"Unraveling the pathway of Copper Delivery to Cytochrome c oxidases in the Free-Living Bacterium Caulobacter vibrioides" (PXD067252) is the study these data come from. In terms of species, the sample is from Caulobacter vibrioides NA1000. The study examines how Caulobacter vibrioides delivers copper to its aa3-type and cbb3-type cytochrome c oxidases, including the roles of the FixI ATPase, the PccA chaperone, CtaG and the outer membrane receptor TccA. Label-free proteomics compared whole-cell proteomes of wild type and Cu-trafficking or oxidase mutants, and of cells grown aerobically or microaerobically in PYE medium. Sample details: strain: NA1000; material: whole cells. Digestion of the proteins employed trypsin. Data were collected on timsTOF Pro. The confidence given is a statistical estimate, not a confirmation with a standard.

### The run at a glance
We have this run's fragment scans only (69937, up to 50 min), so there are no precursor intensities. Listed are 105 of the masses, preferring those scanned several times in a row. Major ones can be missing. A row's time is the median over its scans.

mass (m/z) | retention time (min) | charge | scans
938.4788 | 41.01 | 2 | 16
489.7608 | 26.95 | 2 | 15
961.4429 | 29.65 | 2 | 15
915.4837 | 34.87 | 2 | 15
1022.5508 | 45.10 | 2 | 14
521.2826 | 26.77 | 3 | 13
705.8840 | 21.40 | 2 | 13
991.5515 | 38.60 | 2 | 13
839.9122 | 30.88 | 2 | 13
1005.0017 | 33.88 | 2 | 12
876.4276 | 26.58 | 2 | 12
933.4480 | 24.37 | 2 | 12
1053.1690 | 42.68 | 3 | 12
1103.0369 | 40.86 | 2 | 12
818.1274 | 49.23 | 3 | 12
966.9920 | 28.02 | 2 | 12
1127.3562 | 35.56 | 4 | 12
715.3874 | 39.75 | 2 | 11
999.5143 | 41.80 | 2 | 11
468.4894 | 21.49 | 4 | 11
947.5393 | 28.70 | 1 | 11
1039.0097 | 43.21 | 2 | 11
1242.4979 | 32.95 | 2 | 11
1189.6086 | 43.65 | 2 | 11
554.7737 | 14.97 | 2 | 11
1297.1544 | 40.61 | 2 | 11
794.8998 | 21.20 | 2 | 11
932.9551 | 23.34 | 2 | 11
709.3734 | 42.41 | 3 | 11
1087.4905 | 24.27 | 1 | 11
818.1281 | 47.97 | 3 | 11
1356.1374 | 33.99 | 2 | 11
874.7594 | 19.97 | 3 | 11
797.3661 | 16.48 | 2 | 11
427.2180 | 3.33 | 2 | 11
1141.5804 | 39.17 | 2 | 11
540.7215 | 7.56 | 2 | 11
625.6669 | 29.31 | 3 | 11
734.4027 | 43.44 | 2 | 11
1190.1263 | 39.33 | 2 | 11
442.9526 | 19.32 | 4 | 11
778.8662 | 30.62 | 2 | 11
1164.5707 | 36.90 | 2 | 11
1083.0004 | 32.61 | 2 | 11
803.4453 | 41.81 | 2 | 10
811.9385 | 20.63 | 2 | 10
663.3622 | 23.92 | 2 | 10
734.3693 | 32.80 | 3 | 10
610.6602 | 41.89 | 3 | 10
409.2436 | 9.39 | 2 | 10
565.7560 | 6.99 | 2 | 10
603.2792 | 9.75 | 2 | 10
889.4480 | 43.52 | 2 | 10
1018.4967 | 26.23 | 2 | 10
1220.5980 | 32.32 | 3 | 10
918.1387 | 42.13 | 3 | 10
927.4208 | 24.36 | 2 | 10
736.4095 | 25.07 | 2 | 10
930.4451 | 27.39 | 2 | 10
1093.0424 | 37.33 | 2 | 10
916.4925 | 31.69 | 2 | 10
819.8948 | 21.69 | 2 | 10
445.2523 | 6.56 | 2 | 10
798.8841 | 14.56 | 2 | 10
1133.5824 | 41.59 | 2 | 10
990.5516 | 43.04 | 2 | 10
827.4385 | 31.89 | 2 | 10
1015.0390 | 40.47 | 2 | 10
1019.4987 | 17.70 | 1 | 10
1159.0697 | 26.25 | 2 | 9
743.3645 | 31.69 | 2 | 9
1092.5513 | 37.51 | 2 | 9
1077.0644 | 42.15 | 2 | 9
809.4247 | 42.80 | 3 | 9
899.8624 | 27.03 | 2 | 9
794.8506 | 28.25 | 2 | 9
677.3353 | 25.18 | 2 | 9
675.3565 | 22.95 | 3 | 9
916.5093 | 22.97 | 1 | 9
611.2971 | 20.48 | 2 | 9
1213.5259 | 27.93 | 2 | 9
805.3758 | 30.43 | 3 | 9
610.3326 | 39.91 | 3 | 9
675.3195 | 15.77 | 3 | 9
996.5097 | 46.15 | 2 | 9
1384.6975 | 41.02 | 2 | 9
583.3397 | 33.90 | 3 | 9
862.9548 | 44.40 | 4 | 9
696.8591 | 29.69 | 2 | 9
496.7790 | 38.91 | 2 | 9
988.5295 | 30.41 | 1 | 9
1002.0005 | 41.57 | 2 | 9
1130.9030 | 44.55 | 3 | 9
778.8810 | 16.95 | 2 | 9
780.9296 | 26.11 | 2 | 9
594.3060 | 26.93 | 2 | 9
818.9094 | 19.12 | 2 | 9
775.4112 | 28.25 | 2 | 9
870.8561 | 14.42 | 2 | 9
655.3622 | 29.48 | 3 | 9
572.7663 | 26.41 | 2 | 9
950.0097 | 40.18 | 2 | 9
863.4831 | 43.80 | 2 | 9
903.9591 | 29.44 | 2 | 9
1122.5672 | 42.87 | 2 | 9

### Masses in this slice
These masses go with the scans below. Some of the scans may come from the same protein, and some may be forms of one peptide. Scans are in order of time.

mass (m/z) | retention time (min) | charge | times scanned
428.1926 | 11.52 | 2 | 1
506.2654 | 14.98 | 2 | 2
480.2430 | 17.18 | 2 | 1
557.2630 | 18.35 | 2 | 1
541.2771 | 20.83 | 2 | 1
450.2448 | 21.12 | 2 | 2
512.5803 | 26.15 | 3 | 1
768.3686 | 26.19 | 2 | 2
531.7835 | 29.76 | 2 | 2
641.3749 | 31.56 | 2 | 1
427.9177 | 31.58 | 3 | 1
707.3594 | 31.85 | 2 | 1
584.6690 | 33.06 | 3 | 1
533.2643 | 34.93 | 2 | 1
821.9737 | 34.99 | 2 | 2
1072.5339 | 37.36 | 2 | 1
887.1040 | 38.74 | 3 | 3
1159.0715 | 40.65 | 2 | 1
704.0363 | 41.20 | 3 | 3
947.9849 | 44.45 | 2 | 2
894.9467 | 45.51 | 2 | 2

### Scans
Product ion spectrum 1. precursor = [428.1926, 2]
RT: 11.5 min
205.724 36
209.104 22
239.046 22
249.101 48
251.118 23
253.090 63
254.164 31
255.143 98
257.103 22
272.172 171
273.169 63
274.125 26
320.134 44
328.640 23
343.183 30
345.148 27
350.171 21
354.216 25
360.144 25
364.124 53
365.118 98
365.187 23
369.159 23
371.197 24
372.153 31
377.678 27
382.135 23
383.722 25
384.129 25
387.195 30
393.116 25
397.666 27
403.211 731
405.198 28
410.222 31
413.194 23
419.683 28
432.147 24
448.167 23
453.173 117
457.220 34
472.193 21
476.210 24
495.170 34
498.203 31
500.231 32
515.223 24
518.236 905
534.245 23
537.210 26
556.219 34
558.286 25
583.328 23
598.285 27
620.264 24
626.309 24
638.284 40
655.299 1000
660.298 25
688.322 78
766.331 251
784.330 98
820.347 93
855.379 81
Possible identities:
* AEHDMPR - 99%
Peak annotations:
| m/z | ion |
|---|---|
| 255.143 | y2-NH3 |
| 272.172 | y2 |
| 320.134 | b3-H2O |
| 364.124 | int EHD-H2O |
| 382.135 | int EHD |
| 403.211 | y3 |
| 419.683 | parent-NH3(2+) |
| 453.173 | b4 |
| 500.231 | y4-H2O |
| 518.236 | y4 |
| 655.299 | y5 |
| 766.331 | y6-H2O |
| 855.379 | parent |

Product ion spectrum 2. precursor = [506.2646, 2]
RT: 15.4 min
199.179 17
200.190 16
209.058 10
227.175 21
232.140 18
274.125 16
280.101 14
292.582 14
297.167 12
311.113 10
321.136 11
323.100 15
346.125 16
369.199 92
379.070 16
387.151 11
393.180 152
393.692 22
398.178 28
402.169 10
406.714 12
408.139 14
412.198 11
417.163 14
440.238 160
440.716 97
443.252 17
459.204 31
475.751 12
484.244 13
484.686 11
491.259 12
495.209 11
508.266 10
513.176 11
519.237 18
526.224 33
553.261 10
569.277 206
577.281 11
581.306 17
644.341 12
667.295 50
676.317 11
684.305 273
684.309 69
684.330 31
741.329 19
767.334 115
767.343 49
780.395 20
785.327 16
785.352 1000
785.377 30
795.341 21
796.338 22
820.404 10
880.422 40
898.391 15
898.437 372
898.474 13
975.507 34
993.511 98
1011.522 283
Possible identities:
* LLFDAGYGR - 80%
* anything else - 20%
Peak annotations:
| m/z | ion |
|---|---|
| 199.179 | a2 |
| 227.175 | b2 |
| 232.140 | y2 |
| 393.180 | y7(2+) |
| 440.716 | y8-H2O(2+) |
| 767.343 | y7-H2O |
| 780.395 | b7 |
| 785.352 | y7 |
| 880.422 | y8-H2O |
| 898.437 | y8 |
| 1011.522 | parent |

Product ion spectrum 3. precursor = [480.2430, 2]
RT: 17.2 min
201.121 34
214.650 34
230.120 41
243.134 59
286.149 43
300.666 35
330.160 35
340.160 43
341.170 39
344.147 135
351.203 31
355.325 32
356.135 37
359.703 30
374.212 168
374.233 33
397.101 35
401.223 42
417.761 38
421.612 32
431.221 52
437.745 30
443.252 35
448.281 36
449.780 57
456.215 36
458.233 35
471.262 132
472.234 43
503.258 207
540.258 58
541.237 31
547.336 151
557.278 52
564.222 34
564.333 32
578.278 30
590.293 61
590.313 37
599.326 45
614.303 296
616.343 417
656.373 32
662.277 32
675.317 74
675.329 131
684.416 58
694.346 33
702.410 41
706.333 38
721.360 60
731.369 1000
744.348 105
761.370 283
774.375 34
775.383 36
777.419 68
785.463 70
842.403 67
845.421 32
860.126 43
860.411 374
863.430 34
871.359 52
Possible identities:
* VEDLEAQR - 99%
Peak annotations:
| m/z | ion |
|---|---|
| 201.121 | a2 |
| 243.134 | int LE |
| 286.149 | y2-NH3 |
| 344.147 | b3 |
| 374.212 | y3 |
| 503.258 | y4 |
| 616.343 | y5 |
| 731.369 | y6 |
| 842.403 | y7-H2O |
| 860.411 | y7 |

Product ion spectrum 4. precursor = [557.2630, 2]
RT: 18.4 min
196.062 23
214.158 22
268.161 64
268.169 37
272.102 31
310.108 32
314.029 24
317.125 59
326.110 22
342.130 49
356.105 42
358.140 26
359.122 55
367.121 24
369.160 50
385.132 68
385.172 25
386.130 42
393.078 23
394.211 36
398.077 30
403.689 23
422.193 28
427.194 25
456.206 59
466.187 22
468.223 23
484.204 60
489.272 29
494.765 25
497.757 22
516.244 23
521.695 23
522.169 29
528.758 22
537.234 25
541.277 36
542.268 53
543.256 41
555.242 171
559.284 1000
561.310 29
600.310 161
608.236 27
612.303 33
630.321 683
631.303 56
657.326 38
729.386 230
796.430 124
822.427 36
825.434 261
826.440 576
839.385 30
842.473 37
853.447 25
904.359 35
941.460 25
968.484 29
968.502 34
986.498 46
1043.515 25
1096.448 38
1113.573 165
Possible identities:
* GDDPVAPTADR - 99%
Peak annotations:
| m/z | ion |
|---|---|
| 367.121 | b4-H2O |
| 385.132 | b4 |
| 385.172 | int PTAD |
| 456.206 | a5 |
| 466.187 | b5-H2O |
| 484.204 | b5 |
| 528.758 | y10(2+) |
| 537.234 | b6-H2O |
| 541.277 | y5-H2O |
| 555.242 | b6 |
| 559.284 | y5 |
| 612.303 | y6-H2O |
| 630.321 | y6 |
| 729.386 | y7 |
| 826.440 | y8 |
| 941.460 | y9 |

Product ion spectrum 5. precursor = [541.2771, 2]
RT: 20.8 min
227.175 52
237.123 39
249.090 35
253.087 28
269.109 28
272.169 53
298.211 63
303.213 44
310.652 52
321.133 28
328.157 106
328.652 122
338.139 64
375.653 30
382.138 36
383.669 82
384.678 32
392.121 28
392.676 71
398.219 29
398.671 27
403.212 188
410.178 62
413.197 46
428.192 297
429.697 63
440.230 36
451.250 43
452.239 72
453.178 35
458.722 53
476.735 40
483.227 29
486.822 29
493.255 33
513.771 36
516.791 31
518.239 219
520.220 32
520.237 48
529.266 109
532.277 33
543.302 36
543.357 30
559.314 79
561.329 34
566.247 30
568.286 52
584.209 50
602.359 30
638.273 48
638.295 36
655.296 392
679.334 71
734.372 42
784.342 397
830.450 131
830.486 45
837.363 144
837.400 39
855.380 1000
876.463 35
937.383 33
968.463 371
Against scan 1, this peptide measures about 226.17 Da heavier. Recurring here: scan 1's y2, y3, y4 and y5. Shifted by that mass: scan 1's b4 to 679.334 (b6 here).
Possible identities:
* LIAEHDMPR - 99%
Peak annotations:
| m/z | ion |
|---|---|
| 227.175 | b2 |
| 272.169 | y2 |
| 298.211 | b3 |
| 328.157 | y5(2+) |
| 382.138 | int EHD |
| 383.669 | y6-H2O(2+) |
| 392.676 | y6(2+) |
| 403.212 | y3 |
| 428.192 | y7(2+) |
| 518.239 | y4 |
| 532.277 | parent-H2O(2+) |
| 638.273 | y5-NH3 |
| 655.296 | y5 |
| 679.334 | b6 |
| 784.342 | y6 |
| 837.363 | y7-H2O |
| 855.380 | y7 |
| 968.463 | y8 |

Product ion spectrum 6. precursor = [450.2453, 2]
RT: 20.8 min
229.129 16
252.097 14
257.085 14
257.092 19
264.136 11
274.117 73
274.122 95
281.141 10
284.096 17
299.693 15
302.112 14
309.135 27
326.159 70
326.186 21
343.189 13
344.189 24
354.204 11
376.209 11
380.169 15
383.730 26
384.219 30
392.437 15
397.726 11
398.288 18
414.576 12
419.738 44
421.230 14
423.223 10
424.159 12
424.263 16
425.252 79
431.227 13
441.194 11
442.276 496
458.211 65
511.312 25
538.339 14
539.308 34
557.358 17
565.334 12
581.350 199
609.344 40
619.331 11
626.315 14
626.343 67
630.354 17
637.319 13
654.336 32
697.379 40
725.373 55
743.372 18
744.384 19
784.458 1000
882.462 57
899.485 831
Possible identities:
* DWRPVAR - 99%
Peak annotations:
| m/z | ion |
|---|---|
| 229.129 | y2-NH3 |
| 274.117 | a2 |
| 299.693 | y5(2+) |
| 302.112 | b2 |
| 343.189 | int WR |
| 384.219 | y6-NH3(2+) |
| 424.263 | y4-H2O |
| 425.252 | y4-NH3 |
| 442.276 | y4 |
| 458.211 | b3 |
| 539.308 | int WRPV |
| 581.350 | y5-NH3 |
| 626.343 | a5 |
| 654.336 | b5 |
| 697.379 | a6 |
| 725.373 | b6 |
| 784.458 | y6 |
| 899.485 | parent |

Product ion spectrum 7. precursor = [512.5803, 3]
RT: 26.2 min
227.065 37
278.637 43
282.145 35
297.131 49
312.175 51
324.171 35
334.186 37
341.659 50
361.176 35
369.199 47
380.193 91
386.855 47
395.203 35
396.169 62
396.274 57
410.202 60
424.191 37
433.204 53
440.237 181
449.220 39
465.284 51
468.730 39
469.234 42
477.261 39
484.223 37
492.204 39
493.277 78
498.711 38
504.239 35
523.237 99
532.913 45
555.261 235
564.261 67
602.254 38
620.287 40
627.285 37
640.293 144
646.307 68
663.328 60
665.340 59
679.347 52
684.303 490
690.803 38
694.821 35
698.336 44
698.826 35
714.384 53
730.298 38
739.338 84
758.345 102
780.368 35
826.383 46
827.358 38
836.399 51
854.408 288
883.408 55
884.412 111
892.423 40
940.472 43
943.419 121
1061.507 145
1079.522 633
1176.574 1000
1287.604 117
Possible identities:
* MVEPPQGLEDAGHR - 99%
Peak annotations:
| m/z | ion |
|---|---|
| 312.175 | y2 |
| 369.199 | y3 |
| 380.193 | int PPQG |
| 440.237 | y4 |
| 493.277 | int PPQGL |
| 555.261 | y5 |
| 640.293 | int PQGLED |
| 684.303 | y6 |
| 739.338 | b7 |
| 780.368 | y7-NH3 |
| 836.399 | y8-H2O |
| 854.408 | y8 |
| 1061.507 | y10-H2O |
| 1079.522 | y10 |
| 1176.574 | y11 |
| 1287.604 | y12-H2O |

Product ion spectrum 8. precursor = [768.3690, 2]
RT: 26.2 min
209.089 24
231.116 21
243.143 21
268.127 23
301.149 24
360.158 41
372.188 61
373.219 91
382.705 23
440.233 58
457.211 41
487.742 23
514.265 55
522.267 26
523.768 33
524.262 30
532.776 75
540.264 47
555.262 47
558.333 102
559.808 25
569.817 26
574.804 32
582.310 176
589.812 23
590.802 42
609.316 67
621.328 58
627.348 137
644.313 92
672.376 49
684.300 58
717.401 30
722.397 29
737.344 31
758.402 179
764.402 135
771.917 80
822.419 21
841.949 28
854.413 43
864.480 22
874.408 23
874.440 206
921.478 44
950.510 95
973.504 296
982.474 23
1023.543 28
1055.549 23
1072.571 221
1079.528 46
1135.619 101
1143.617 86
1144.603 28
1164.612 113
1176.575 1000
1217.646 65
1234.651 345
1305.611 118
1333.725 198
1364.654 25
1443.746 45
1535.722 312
The same neutral mass as scan 7, in a different charge state and at about the same time. Recurring here: scan 7's y4, y5, y6, y8, y10 and y11.
Possible identities:
* MVEPPQGLEDAGHR - 99%
Peak annotations:
| m/z | ion |
|---|---|
| 231.116 | b2 |
| 360.158 | b3 |
| 440.233 | y4 |
| 457.211 | b4 |
| 540.264 | y10(2+) |
| 555.262 | y5 |
| 644.313 | y12-H2O(2+) |
| 684.300 | y6 |
| 854.413 | y8 |
| 982.474 | y9 |
| 1079.528 | y10 |
| 1176.575 | y11 |
| 1305.611 | y12 |
| 1535.722 | parent |

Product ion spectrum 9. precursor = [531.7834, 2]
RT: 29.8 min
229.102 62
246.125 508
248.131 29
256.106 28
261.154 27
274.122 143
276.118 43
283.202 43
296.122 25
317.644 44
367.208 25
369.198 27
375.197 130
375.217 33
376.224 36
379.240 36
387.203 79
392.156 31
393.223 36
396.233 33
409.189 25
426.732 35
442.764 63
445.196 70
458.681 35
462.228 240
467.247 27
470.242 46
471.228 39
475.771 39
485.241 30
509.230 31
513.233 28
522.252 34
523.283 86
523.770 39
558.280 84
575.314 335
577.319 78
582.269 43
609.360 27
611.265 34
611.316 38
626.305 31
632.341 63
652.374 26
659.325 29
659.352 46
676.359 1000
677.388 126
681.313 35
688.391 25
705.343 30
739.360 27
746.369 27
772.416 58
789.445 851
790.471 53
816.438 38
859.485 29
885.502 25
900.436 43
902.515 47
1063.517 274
Possible identities:
* C[Carbamidomethyl]LITLSNGGK - 99%
Peak annotations:
| m/z | ion |
|---|---|
| 246.125 | a2 |
| 256.106 | b2-H2O |
| 261.154 | y3 |
| 274.122 | b2 |
| 369.198 | b3-H2O |
| 375.197 | y4 |
| 387.203 | b3 |
| 442.764 | y9-H2O(2+) |
| 445.196 | y5-NH3 |
| 462.228 | y5 |
| 470.242 | b4-H2O |
| 558.280 | y6-NH3 |
| 575.314 | y6 |
| 659.325 | y7-NH3 |
| 676.359 | y7 |
| 772.416 | y8-NH3 |
| 789.445 | y8 |
| 885.502 | y9-NH3 |
| 902.515 | y9 |

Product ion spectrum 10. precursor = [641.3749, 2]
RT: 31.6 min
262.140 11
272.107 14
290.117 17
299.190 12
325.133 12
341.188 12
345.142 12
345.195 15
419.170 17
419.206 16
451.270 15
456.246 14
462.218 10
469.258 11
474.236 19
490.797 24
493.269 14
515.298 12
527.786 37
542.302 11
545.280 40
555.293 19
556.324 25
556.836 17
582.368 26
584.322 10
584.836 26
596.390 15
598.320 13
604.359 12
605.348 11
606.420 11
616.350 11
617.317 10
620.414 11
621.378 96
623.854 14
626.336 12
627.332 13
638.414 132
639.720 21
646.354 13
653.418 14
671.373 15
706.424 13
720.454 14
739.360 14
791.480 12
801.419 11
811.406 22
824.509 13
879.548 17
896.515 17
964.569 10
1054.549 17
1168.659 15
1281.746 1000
Possible identities:
* LGMTAAVPPLRR - 99%
Peak annotations:
| m/z | ion |
|---|---|
| 272.107 | int GMT-H2O |
| 290.117 | int GMT |
| 474.236 | b5 |
| 490.797 | y9(2+) |
| 545.280 | b6 |
| 556.324 | y10(2+) |
| 584.836 | y11(2+) |
| 621.378 | y5-NH3 |
| 626.336 | b7-H2O |
| 638.414 | y5 |
| 720.454 | y6-NH3 |
| 791.480 | y7-NH3 |
| 879.548 | y8 |
| 1168.659 | y11 |
| 1281.746 | parent |

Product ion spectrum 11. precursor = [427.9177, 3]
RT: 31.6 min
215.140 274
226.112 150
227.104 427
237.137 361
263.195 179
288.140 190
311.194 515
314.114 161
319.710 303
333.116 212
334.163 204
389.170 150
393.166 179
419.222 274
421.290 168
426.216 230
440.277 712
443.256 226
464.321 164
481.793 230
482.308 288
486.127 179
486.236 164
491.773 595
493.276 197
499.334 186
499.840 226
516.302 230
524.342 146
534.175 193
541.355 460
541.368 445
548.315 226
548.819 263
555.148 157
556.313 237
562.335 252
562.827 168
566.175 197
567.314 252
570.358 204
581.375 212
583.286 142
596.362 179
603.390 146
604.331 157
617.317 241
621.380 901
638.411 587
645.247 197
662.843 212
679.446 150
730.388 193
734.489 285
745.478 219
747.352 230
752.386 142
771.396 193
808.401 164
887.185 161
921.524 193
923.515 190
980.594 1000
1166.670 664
Possible identities:
* LGMTAAVPPLRR - 85%
* anything else - 15%
Peak annotations:
| m/z | ion |
|---|---|
| 311.194 | y5-NH3(2+) |
| 319.710 | y5(2+) |
| 440.277 | y8(2+) |
| 481.793 | y9-H2O(2+) |
| 541.355 | y4 |
| 621.380 | y5-NH3 |
| 638.411 | y5 |
| 980.594 | y9 |

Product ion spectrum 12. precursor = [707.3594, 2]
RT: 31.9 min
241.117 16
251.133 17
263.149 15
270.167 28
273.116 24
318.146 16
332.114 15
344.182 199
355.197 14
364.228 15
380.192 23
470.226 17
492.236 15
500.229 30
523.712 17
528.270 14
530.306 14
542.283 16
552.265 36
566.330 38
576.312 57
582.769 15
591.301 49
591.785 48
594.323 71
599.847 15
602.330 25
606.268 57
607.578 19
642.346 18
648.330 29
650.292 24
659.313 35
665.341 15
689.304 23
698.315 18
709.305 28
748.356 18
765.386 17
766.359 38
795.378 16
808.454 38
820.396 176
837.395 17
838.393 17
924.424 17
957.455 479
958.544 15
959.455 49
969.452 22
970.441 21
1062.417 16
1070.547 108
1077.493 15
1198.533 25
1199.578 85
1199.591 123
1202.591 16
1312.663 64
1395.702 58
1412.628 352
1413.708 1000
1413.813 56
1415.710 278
Possible identities:
* TIEIHLTGNMER - 99%
Peak annotations:
| m/z | ion |
|---|---|
| 273.116 | int TGN |
| 344.182 | b3 |
| 380.192 | int EIH |
| 470.226 | y8-H2O(2+) |
| 566.330 | a5 |
| 576.312 | b5-H2O |
| 591.785 | y10-NH3(2+) |
| 594.323 | b5 |
| 606.268 | y5 |
| 689.304 | y6-H2O |
| 808.454 | b7 |
| 820.396 | y7 |
| 957.455 | y8 |
| 1070.547 | y9 |
| 1199.578 | y10 |
| 1312.663 | y11 |
| 1413.708 | parent |

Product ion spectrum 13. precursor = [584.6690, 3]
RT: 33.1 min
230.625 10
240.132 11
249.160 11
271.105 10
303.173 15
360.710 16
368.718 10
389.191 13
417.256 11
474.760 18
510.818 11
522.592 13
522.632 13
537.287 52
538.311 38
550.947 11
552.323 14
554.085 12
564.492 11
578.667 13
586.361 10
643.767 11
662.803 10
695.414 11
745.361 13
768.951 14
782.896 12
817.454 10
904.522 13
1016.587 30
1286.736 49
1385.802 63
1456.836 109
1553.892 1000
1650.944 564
Possible identities:
* TPPAVNRPVVALYAGAR - 99%
Peak annotations:
| m/z | ion |
|---|---|
| 303.173 | y3 |
| 538.311 | int PAVNR |
| 578.667 | parent-H2O(3+) |
| 817.454 | y16-NH3(2+) |
| 1016.587 | y10 |
| 1286.736 | y12 |
| 1385.802 | y13 |
| 1456.836 | y14 |
| 1553.892 | y15 |
| 1650.944 | y16 |

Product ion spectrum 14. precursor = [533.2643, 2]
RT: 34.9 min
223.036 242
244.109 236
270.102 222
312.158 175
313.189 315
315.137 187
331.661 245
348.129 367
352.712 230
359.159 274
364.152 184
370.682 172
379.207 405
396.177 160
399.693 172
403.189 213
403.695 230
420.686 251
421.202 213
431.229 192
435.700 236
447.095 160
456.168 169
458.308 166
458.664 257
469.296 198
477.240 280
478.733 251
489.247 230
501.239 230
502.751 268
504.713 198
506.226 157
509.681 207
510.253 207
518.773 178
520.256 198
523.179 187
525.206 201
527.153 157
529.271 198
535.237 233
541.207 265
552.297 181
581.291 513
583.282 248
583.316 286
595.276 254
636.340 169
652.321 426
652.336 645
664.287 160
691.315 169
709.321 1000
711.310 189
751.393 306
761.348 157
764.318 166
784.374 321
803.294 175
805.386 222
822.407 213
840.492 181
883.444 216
Possible identities:
* GWINTDGFR - 90%
Peak annotations:
| m/z | ion |
|---|---|
| 244.109 | b2 |
| 379.207 | y3 |
| 403.189 | y7-NH3(2+) |
| 595.276 | y5 |
| 691.315 | y6-H2O |
| 709.321 | y6 |
| 805.386 | y7-NH3 |
| 822.407 | y7 |

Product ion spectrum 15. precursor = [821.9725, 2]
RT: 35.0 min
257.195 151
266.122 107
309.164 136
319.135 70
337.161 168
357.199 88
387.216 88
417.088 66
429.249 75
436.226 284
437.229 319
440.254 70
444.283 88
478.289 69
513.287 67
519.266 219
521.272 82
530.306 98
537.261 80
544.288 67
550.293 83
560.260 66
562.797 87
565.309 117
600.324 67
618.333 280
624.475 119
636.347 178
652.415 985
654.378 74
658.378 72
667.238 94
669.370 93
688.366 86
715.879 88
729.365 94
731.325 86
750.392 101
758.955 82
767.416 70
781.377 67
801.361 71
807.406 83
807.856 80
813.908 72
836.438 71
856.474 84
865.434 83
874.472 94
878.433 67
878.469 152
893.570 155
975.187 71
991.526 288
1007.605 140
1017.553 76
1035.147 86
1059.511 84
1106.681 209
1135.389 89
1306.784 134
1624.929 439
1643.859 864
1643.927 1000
Possible identities:
* AGHAVTVNGAIPGPLIR - 99%
Peak annotations:
| m/z | ion |
|---|---|
| 266.122 | b3 |
| 309.164 | a4 |
| 337.161 | b4 |
| 436.226 | b5 |
| 519.266 | b6-H2O |
| 618.333 | b7-H2O |
| 636.347 | b7 |
| 652.415 | y6 |
| 669.370 | b15-H2O(2+) |
| 750.392 | b8 |
| 807.406 | b9 |
| 878.433 | b10 |
| 893.570 | y9 |
| 991.526 | b11 |
| 1007.605 | y10 |
| 1106.681 | y11 |
| 1306.784 | y13 |

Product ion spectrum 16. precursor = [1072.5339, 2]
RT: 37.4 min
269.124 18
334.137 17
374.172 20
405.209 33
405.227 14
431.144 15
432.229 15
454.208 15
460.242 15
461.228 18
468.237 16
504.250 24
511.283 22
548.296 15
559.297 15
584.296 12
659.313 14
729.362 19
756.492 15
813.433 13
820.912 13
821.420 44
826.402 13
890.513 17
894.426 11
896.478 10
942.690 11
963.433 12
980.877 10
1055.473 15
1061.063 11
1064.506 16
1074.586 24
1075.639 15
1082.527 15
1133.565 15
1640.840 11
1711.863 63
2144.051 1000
Possible identities:
* FEGVAPGAYAVAVSHDLNGNR - 90%
Peak annotations:
| m/z | ion |
|---|---|
| 334.137 | b3 |
| 504.250 | b5 |
| 729.362 | b8 |
| 820.912 | y16(2+) |
| 894.426 | y8-H2O |
| 1064.506 | y10-H2O |
| 1082.527 | y10 |
| 1133.565 | b12 |
| 1640.840 | y16 |
| 1711.863 | y17 |
| 2144.051 | parent |

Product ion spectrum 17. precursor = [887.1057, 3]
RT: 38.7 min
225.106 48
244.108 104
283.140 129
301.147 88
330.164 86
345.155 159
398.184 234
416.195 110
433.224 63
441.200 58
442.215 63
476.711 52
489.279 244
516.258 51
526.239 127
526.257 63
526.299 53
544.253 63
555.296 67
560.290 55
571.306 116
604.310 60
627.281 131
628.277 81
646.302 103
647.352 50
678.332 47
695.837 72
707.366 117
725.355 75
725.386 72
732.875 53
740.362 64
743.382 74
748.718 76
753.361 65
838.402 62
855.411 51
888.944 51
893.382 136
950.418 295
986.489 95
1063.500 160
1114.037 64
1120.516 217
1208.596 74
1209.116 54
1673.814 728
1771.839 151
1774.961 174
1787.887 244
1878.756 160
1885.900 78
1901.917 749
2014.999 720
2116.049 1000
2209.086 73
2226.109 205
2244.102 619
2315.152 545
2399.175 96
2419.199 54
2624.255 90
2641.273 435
Possible identities:
* GWTAQTLDLPANSAIGLGSSDDKGER - 99%
Peak annotations:
| m/z | ion |
|---|---|
| 244.108 | b2 |
| 283.140 | int PAN |
| 330.164 | int TLD |
| 345.155 | b3 |
| 398.184 | b4-H2O |
| 416.195 | b4 |
| 489.279 | y4 |
| 516.258 | a5 |
| 526.239 | b5-H2O |
| 544.253 | b5 |
| 604.310 | y5 |
| 627.281 | b6-H2O |
| 628.277 | b6-NH3 |
| 740.362 | b7-H2O |
| 753.361 | y15(2+) |
| 855.411 | b8-H2O |
| 893.382 | y8 |
| 950.418 | y9 |
| 986.489 | b9 |
| 1063.500 | y10 |
| 1114.037 | y22-NH3(2+) |
| 1120.516 | y11 |
| 1208.596 | y24(2+) |
| 1673.814 | y17 |
| 1901.917 | y19 |
| 2014.999 | y20 |
| 2116.049 | y21 |
| 2226.109 | y22-H2O |
| 2244.102 | y22 |
| 2315.152 | y23 |
| 2399.175 | y24-NH3 |

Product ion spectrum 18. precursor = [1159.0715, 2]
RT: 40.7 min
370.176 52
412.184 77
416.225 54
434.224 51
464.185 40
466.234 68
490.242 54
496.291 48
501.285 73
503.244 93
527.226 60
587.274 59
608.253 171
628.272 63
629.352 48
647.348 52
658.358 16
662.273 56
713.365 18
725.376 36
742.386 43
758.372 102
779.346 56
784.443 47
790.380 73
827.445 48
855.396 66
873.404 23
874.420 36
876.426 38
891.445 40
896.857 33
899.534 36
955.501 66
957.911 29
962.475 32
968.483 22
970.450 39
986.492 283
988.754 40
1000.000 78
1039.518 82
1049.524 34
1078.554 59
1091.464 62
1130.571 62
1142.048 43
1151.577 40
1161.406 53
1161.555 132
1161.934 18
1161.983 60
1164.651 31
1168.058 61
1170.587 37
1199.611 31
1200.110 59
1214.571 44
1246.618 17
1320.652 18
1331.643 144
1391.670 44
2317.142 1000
Relative to scan 17, the neutral mass is about 342.17 Da lighter. Recurring here: that scan's b9. Moved by the same mass: that scan's y9 to 608.253 (y6 here), y17 to 1331.643 (y14 here).
Possible identities:
* GWTAQTLDLPANSAIGLGSSDDK - 90%
Peak annotations:
| m/z | ion |
|---|---|
| 527.226 | b5-NH3 |
| 608.253 | y6 |
| 628.272 | b6-NH3 |
| 758.372 | b7 |
| 855.396 | b8-H2O |
| 873.404 | b8 |
| 874.420 | y9-NH3 |
| 891.445 | y9 |
| 962.475 | y10 |
| 968.483 | b9-H2O |
| 986.492 | b9 |
| 1049.524 | y11 |
| 1130.571 | y22(2+) |
| 1331.643 | y14 |
| 2317.142 | parent |

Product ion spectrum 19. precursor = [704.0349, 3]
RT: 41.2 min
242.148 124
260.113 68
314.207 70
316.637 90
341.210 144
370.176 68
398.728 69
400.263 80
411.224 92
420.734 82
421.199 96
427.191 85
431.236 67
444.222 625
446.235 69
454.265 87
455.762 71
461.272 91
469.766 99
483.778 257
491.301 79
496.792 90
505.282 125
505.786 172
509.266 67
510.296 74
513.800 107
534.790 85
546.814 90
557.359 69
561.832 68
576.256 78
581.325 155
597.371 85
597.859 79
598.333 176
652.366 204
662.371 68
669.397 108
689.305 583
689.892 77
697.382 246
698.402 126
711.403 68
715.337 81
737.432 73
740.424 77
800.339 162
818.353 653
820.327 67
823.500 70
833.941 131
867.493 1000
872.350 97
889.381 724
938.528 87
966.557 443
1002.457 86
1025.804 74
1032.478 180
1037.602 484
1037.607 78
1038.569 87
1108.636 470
Possible identities:
* SKAPVDVVAVAALAENMPDGR - 99%
Peak annotations:
| m/z | ion |
|---|---|
| 242.148 | b5(2+) |
| 398.728 | b8(2+) |
| 411.224 | int PVDV |
| 427.191 | y4-NH3 |
| 444.222 | y4 |
| 483.778 | b10(2+) |
| 510.296 | b11-H2O(2+) |
| 581.325 | int PVDVVA |
| 689.305 | y6 |
| 697.382 | b7 |
| 711.403 | b15(2+) |
| 800.339 | y7-H2O |
| 818.353 | y7 |
| 833.941 | b17(2+) |
| 867.493 | b9 |
| 872.350 | y8-NH3 |
| 889.381 | y8 |
| 966.557 | b10 |
| 1002.457 | y9 |
| 1037.602 | b11 |
| 1108.636 | b12 |

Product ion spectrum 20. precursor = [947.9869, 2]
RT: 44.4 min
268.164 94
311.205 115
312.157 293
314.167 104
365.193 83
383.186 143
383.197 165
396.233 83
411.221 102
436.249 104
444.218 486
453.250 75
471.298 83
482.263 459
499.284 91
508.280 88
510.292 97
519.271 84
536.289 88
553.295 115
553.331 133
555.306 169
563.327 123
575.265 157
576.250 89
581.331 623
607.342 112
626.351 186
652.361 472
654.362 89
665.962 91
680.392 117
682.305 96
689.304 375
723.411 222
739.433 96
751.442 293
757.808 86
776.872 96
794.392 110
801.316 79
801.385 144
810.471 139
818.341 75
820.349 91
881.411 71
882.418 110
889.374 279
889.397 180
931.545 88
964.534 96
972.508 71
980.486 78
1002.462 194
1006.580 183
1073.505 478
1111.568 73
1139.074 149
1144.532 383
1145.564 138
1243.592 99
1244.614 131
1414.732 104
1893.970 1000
Compared with scan 19, the neutral mass is about 215.12 Da lighter. Shared peaks include scan 19's y4, y6, y7, y8 and y9. Shifted by that mass: scan 19's b7 to 482.263 (b5 here), b9 to 652.361 (b7 here), b10 to 751.442 (b8 here).
Possible identities:
* APVDVVAVAALAENMPDGR - 99%
Peak annotations:
| m/z | ion |
|---|---|
| 268.164 | b3 |
| 312.157 | int PVD |
| 314.167 | int VDV |
| 383.197 | b4 |
| 411.221 | int PVDV |
| 444.218 | y4 |
| 482.263 | b5 |
| 510.292 | int PVDVV |
| 553.331 | a6 |
| 563.327 | b6-H2O |
| 575.265 | y5 |
| 581.331 | b6 |
| 652.361 | b7 |
| 689.304 | y6 |
| 751.442 | b8 |
| 801.316 | y7-NH3 |
| 818.341 | y7 |
| 889.374 | y8 |
| 1002.462 | y9 |
| 1006.580 | b11 |
| 1073.505 | y10 |
| 1144.532 | y11 |
| 1243.592 | y12 |

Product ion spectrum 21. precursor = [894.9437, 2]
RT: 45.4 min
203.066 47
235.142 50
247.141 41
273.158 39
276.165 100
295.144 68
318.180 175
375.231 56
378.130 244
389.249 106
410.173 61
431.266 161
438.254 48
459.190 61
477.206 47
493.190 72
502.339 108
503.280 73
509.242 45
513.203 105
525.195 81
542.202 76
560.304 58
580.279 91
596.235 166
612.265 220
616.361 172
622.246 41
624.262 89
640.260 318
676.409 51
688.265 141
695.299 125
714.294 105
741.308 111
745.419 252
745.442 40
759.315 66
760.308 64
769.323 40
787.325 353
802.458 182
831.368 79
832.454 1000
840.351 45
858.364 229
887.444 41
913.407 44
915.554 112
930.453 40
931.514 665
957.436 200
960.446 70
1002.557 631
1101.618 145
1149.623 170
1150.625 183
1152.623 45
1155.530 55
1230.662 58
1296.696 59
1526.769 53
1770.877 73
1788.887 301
Possible identities:
* VYDDFFAVSQDLITR - 99%
Peak annotations:
| m/z | ion |
|---|---|
| 235.142 | a2 |
| 276.165 | y2 |
| 295.144 | int FF |
| 318.180 | int FAV |
| 378.130 | int DDF |
| 389.249 | y3 |
| 410.173 | int DFF |
| 493.190 | b4 |
| 502.339 | y4 |
| 525.195 | int DDFF |
| 612.265 | a5 |
| 622.246 | b5-H2O |
| 640.260 | b5 |
| 745.419 | y6 |
| 769.323 | b6-H2O |
| 787.325 | b6 |
| 832.454 | y7 |
| 840.351 | b7-H2O |
| 858.364 | b7 |
| 931.514 | y8 |
| 957.436 | b8 |
| 1002.557 | y9 |
| 1149.623 | y10 |
| 1150.625 | y10 M+1 |
| 1296.696 | y11 |
| 1526.769 | y13 |
| 1788.887 | parent |

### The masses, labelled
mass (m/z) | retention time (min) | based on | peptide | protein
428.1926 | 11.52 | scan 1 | AEHDMPR | iolB
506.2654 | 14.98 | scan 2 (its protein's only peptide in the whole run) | LLFDAGYGR (uncertain) | Metallo-beta-lactamase domain-containing protein (A0A258D8C4), if the peptide is right (rests on one peptide)
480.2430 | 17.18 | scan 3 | VEDLEAQR | Uncharacterized protein (A0A0H3CAN2)
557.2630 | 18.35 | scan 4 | GDDPVAPTADR | zapE
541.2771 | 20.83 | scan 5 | LIAEHDMPR | iolB
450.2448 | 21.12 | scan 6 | DWRPVAR | pepA
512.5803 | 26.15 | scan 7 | MVEPPQGLEDAGHR | Multicopper oxidase PcoA (A0A0H3C598)
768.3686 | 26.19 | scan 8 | MVEPPQGLEDAGHR | Multicopper oxidase PcoA (A0A0H3C598)
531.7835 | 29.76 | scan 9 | C[Carbamidomethyl]LITLSNGGK | Serine protease, peptidase family S9A (A0A0H3CD87)
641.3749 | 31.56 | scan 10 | LGMTAAVPPLRR | Multicopper oxidase PcoA (A0A0H3C598)
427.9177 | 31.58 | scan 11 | LGMTAAVPPLRR | Multicopper oxidase PcoA (A0A0H3C598)
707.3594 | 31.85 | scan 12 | TIEIHLTGNMER | Multicopper oxidase PcoA (A0A0H3C598)
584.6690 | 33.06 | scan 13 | TPPAVNRPVVALYAGAR | Nicotinate-nucleotide--dimethylbenzimidazole phosphoribosyltransferase (A0A0H3C745)
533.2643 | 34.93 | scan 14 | GWINTDGFR | Uncharacterized protein (A0A0H3CAN2)
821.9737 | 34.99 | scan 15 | AGHAVTVNGAIPGPLIR | Multicopper oxidase PcoA (A0A0H3C598)
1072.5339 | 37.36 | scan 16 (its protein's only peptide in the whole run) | FEGVAPGAYAVAVSHDLNGNR | DUF2141 domain-containing protein (A0A0H3CC23) (rests on one peptide)
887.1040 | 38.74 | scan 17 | GWTAQTLDLPANSAIGLGSSDDKGER | Serine protease, peptidase family S9A (A0A0H3CD87)
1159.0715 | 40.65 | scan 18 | GWTAQTLDLPANSAIGLGSSDDK | Serine protease, peptidase family S9A (A0A0H3CD87)
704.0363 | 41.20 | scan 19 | SKAPVDVVAVAALAENMPDGR | pepA
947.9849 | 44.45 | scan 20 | APVDVVAVAALAENMPDGR | pepA
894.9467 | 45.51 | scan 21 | VYDDFFAVSQDLITR | Serine protease, peptidase family S9A (A0A0H3CD87)

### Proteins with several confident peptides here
- Scans 1 and 5: 2 peptides of Myo-inositol catabolism protein IolB (iolB, A0A0H3C7W4). These scans cover residues 122-130 of its 269 residues.
- Scans 3 and 14: 2 peptides of Uncharacterized protein (CCNA_03063, A0A0H3CAN2). These scans cover residues 78-85 and 187-195 of its 365 residues.
- Scans 6, 19 and 20: 3 peptides of Probable cytosol aminopeptidase (pepA, A0A0H3C759). These scans cover residues 334-354 and 524-530 of its 537 residues.
- Scans 7, 8, 10, 11, 12 and 15: 4 peptides of Multicopper oxidase PcoA (CCNA_01015, A0A0H3C598). These scans cover residues 59-75, 342-353, 406-419 and 441-452 of its 561 residues.
- Scans 9, 17, 18 and 21: 4 peptides of Serine protease, peptidase family S9A (CCNA_03802, A0A0H3CD87). These scans cover residues 170-179, 394-419 and 549-563 of its 718 residues.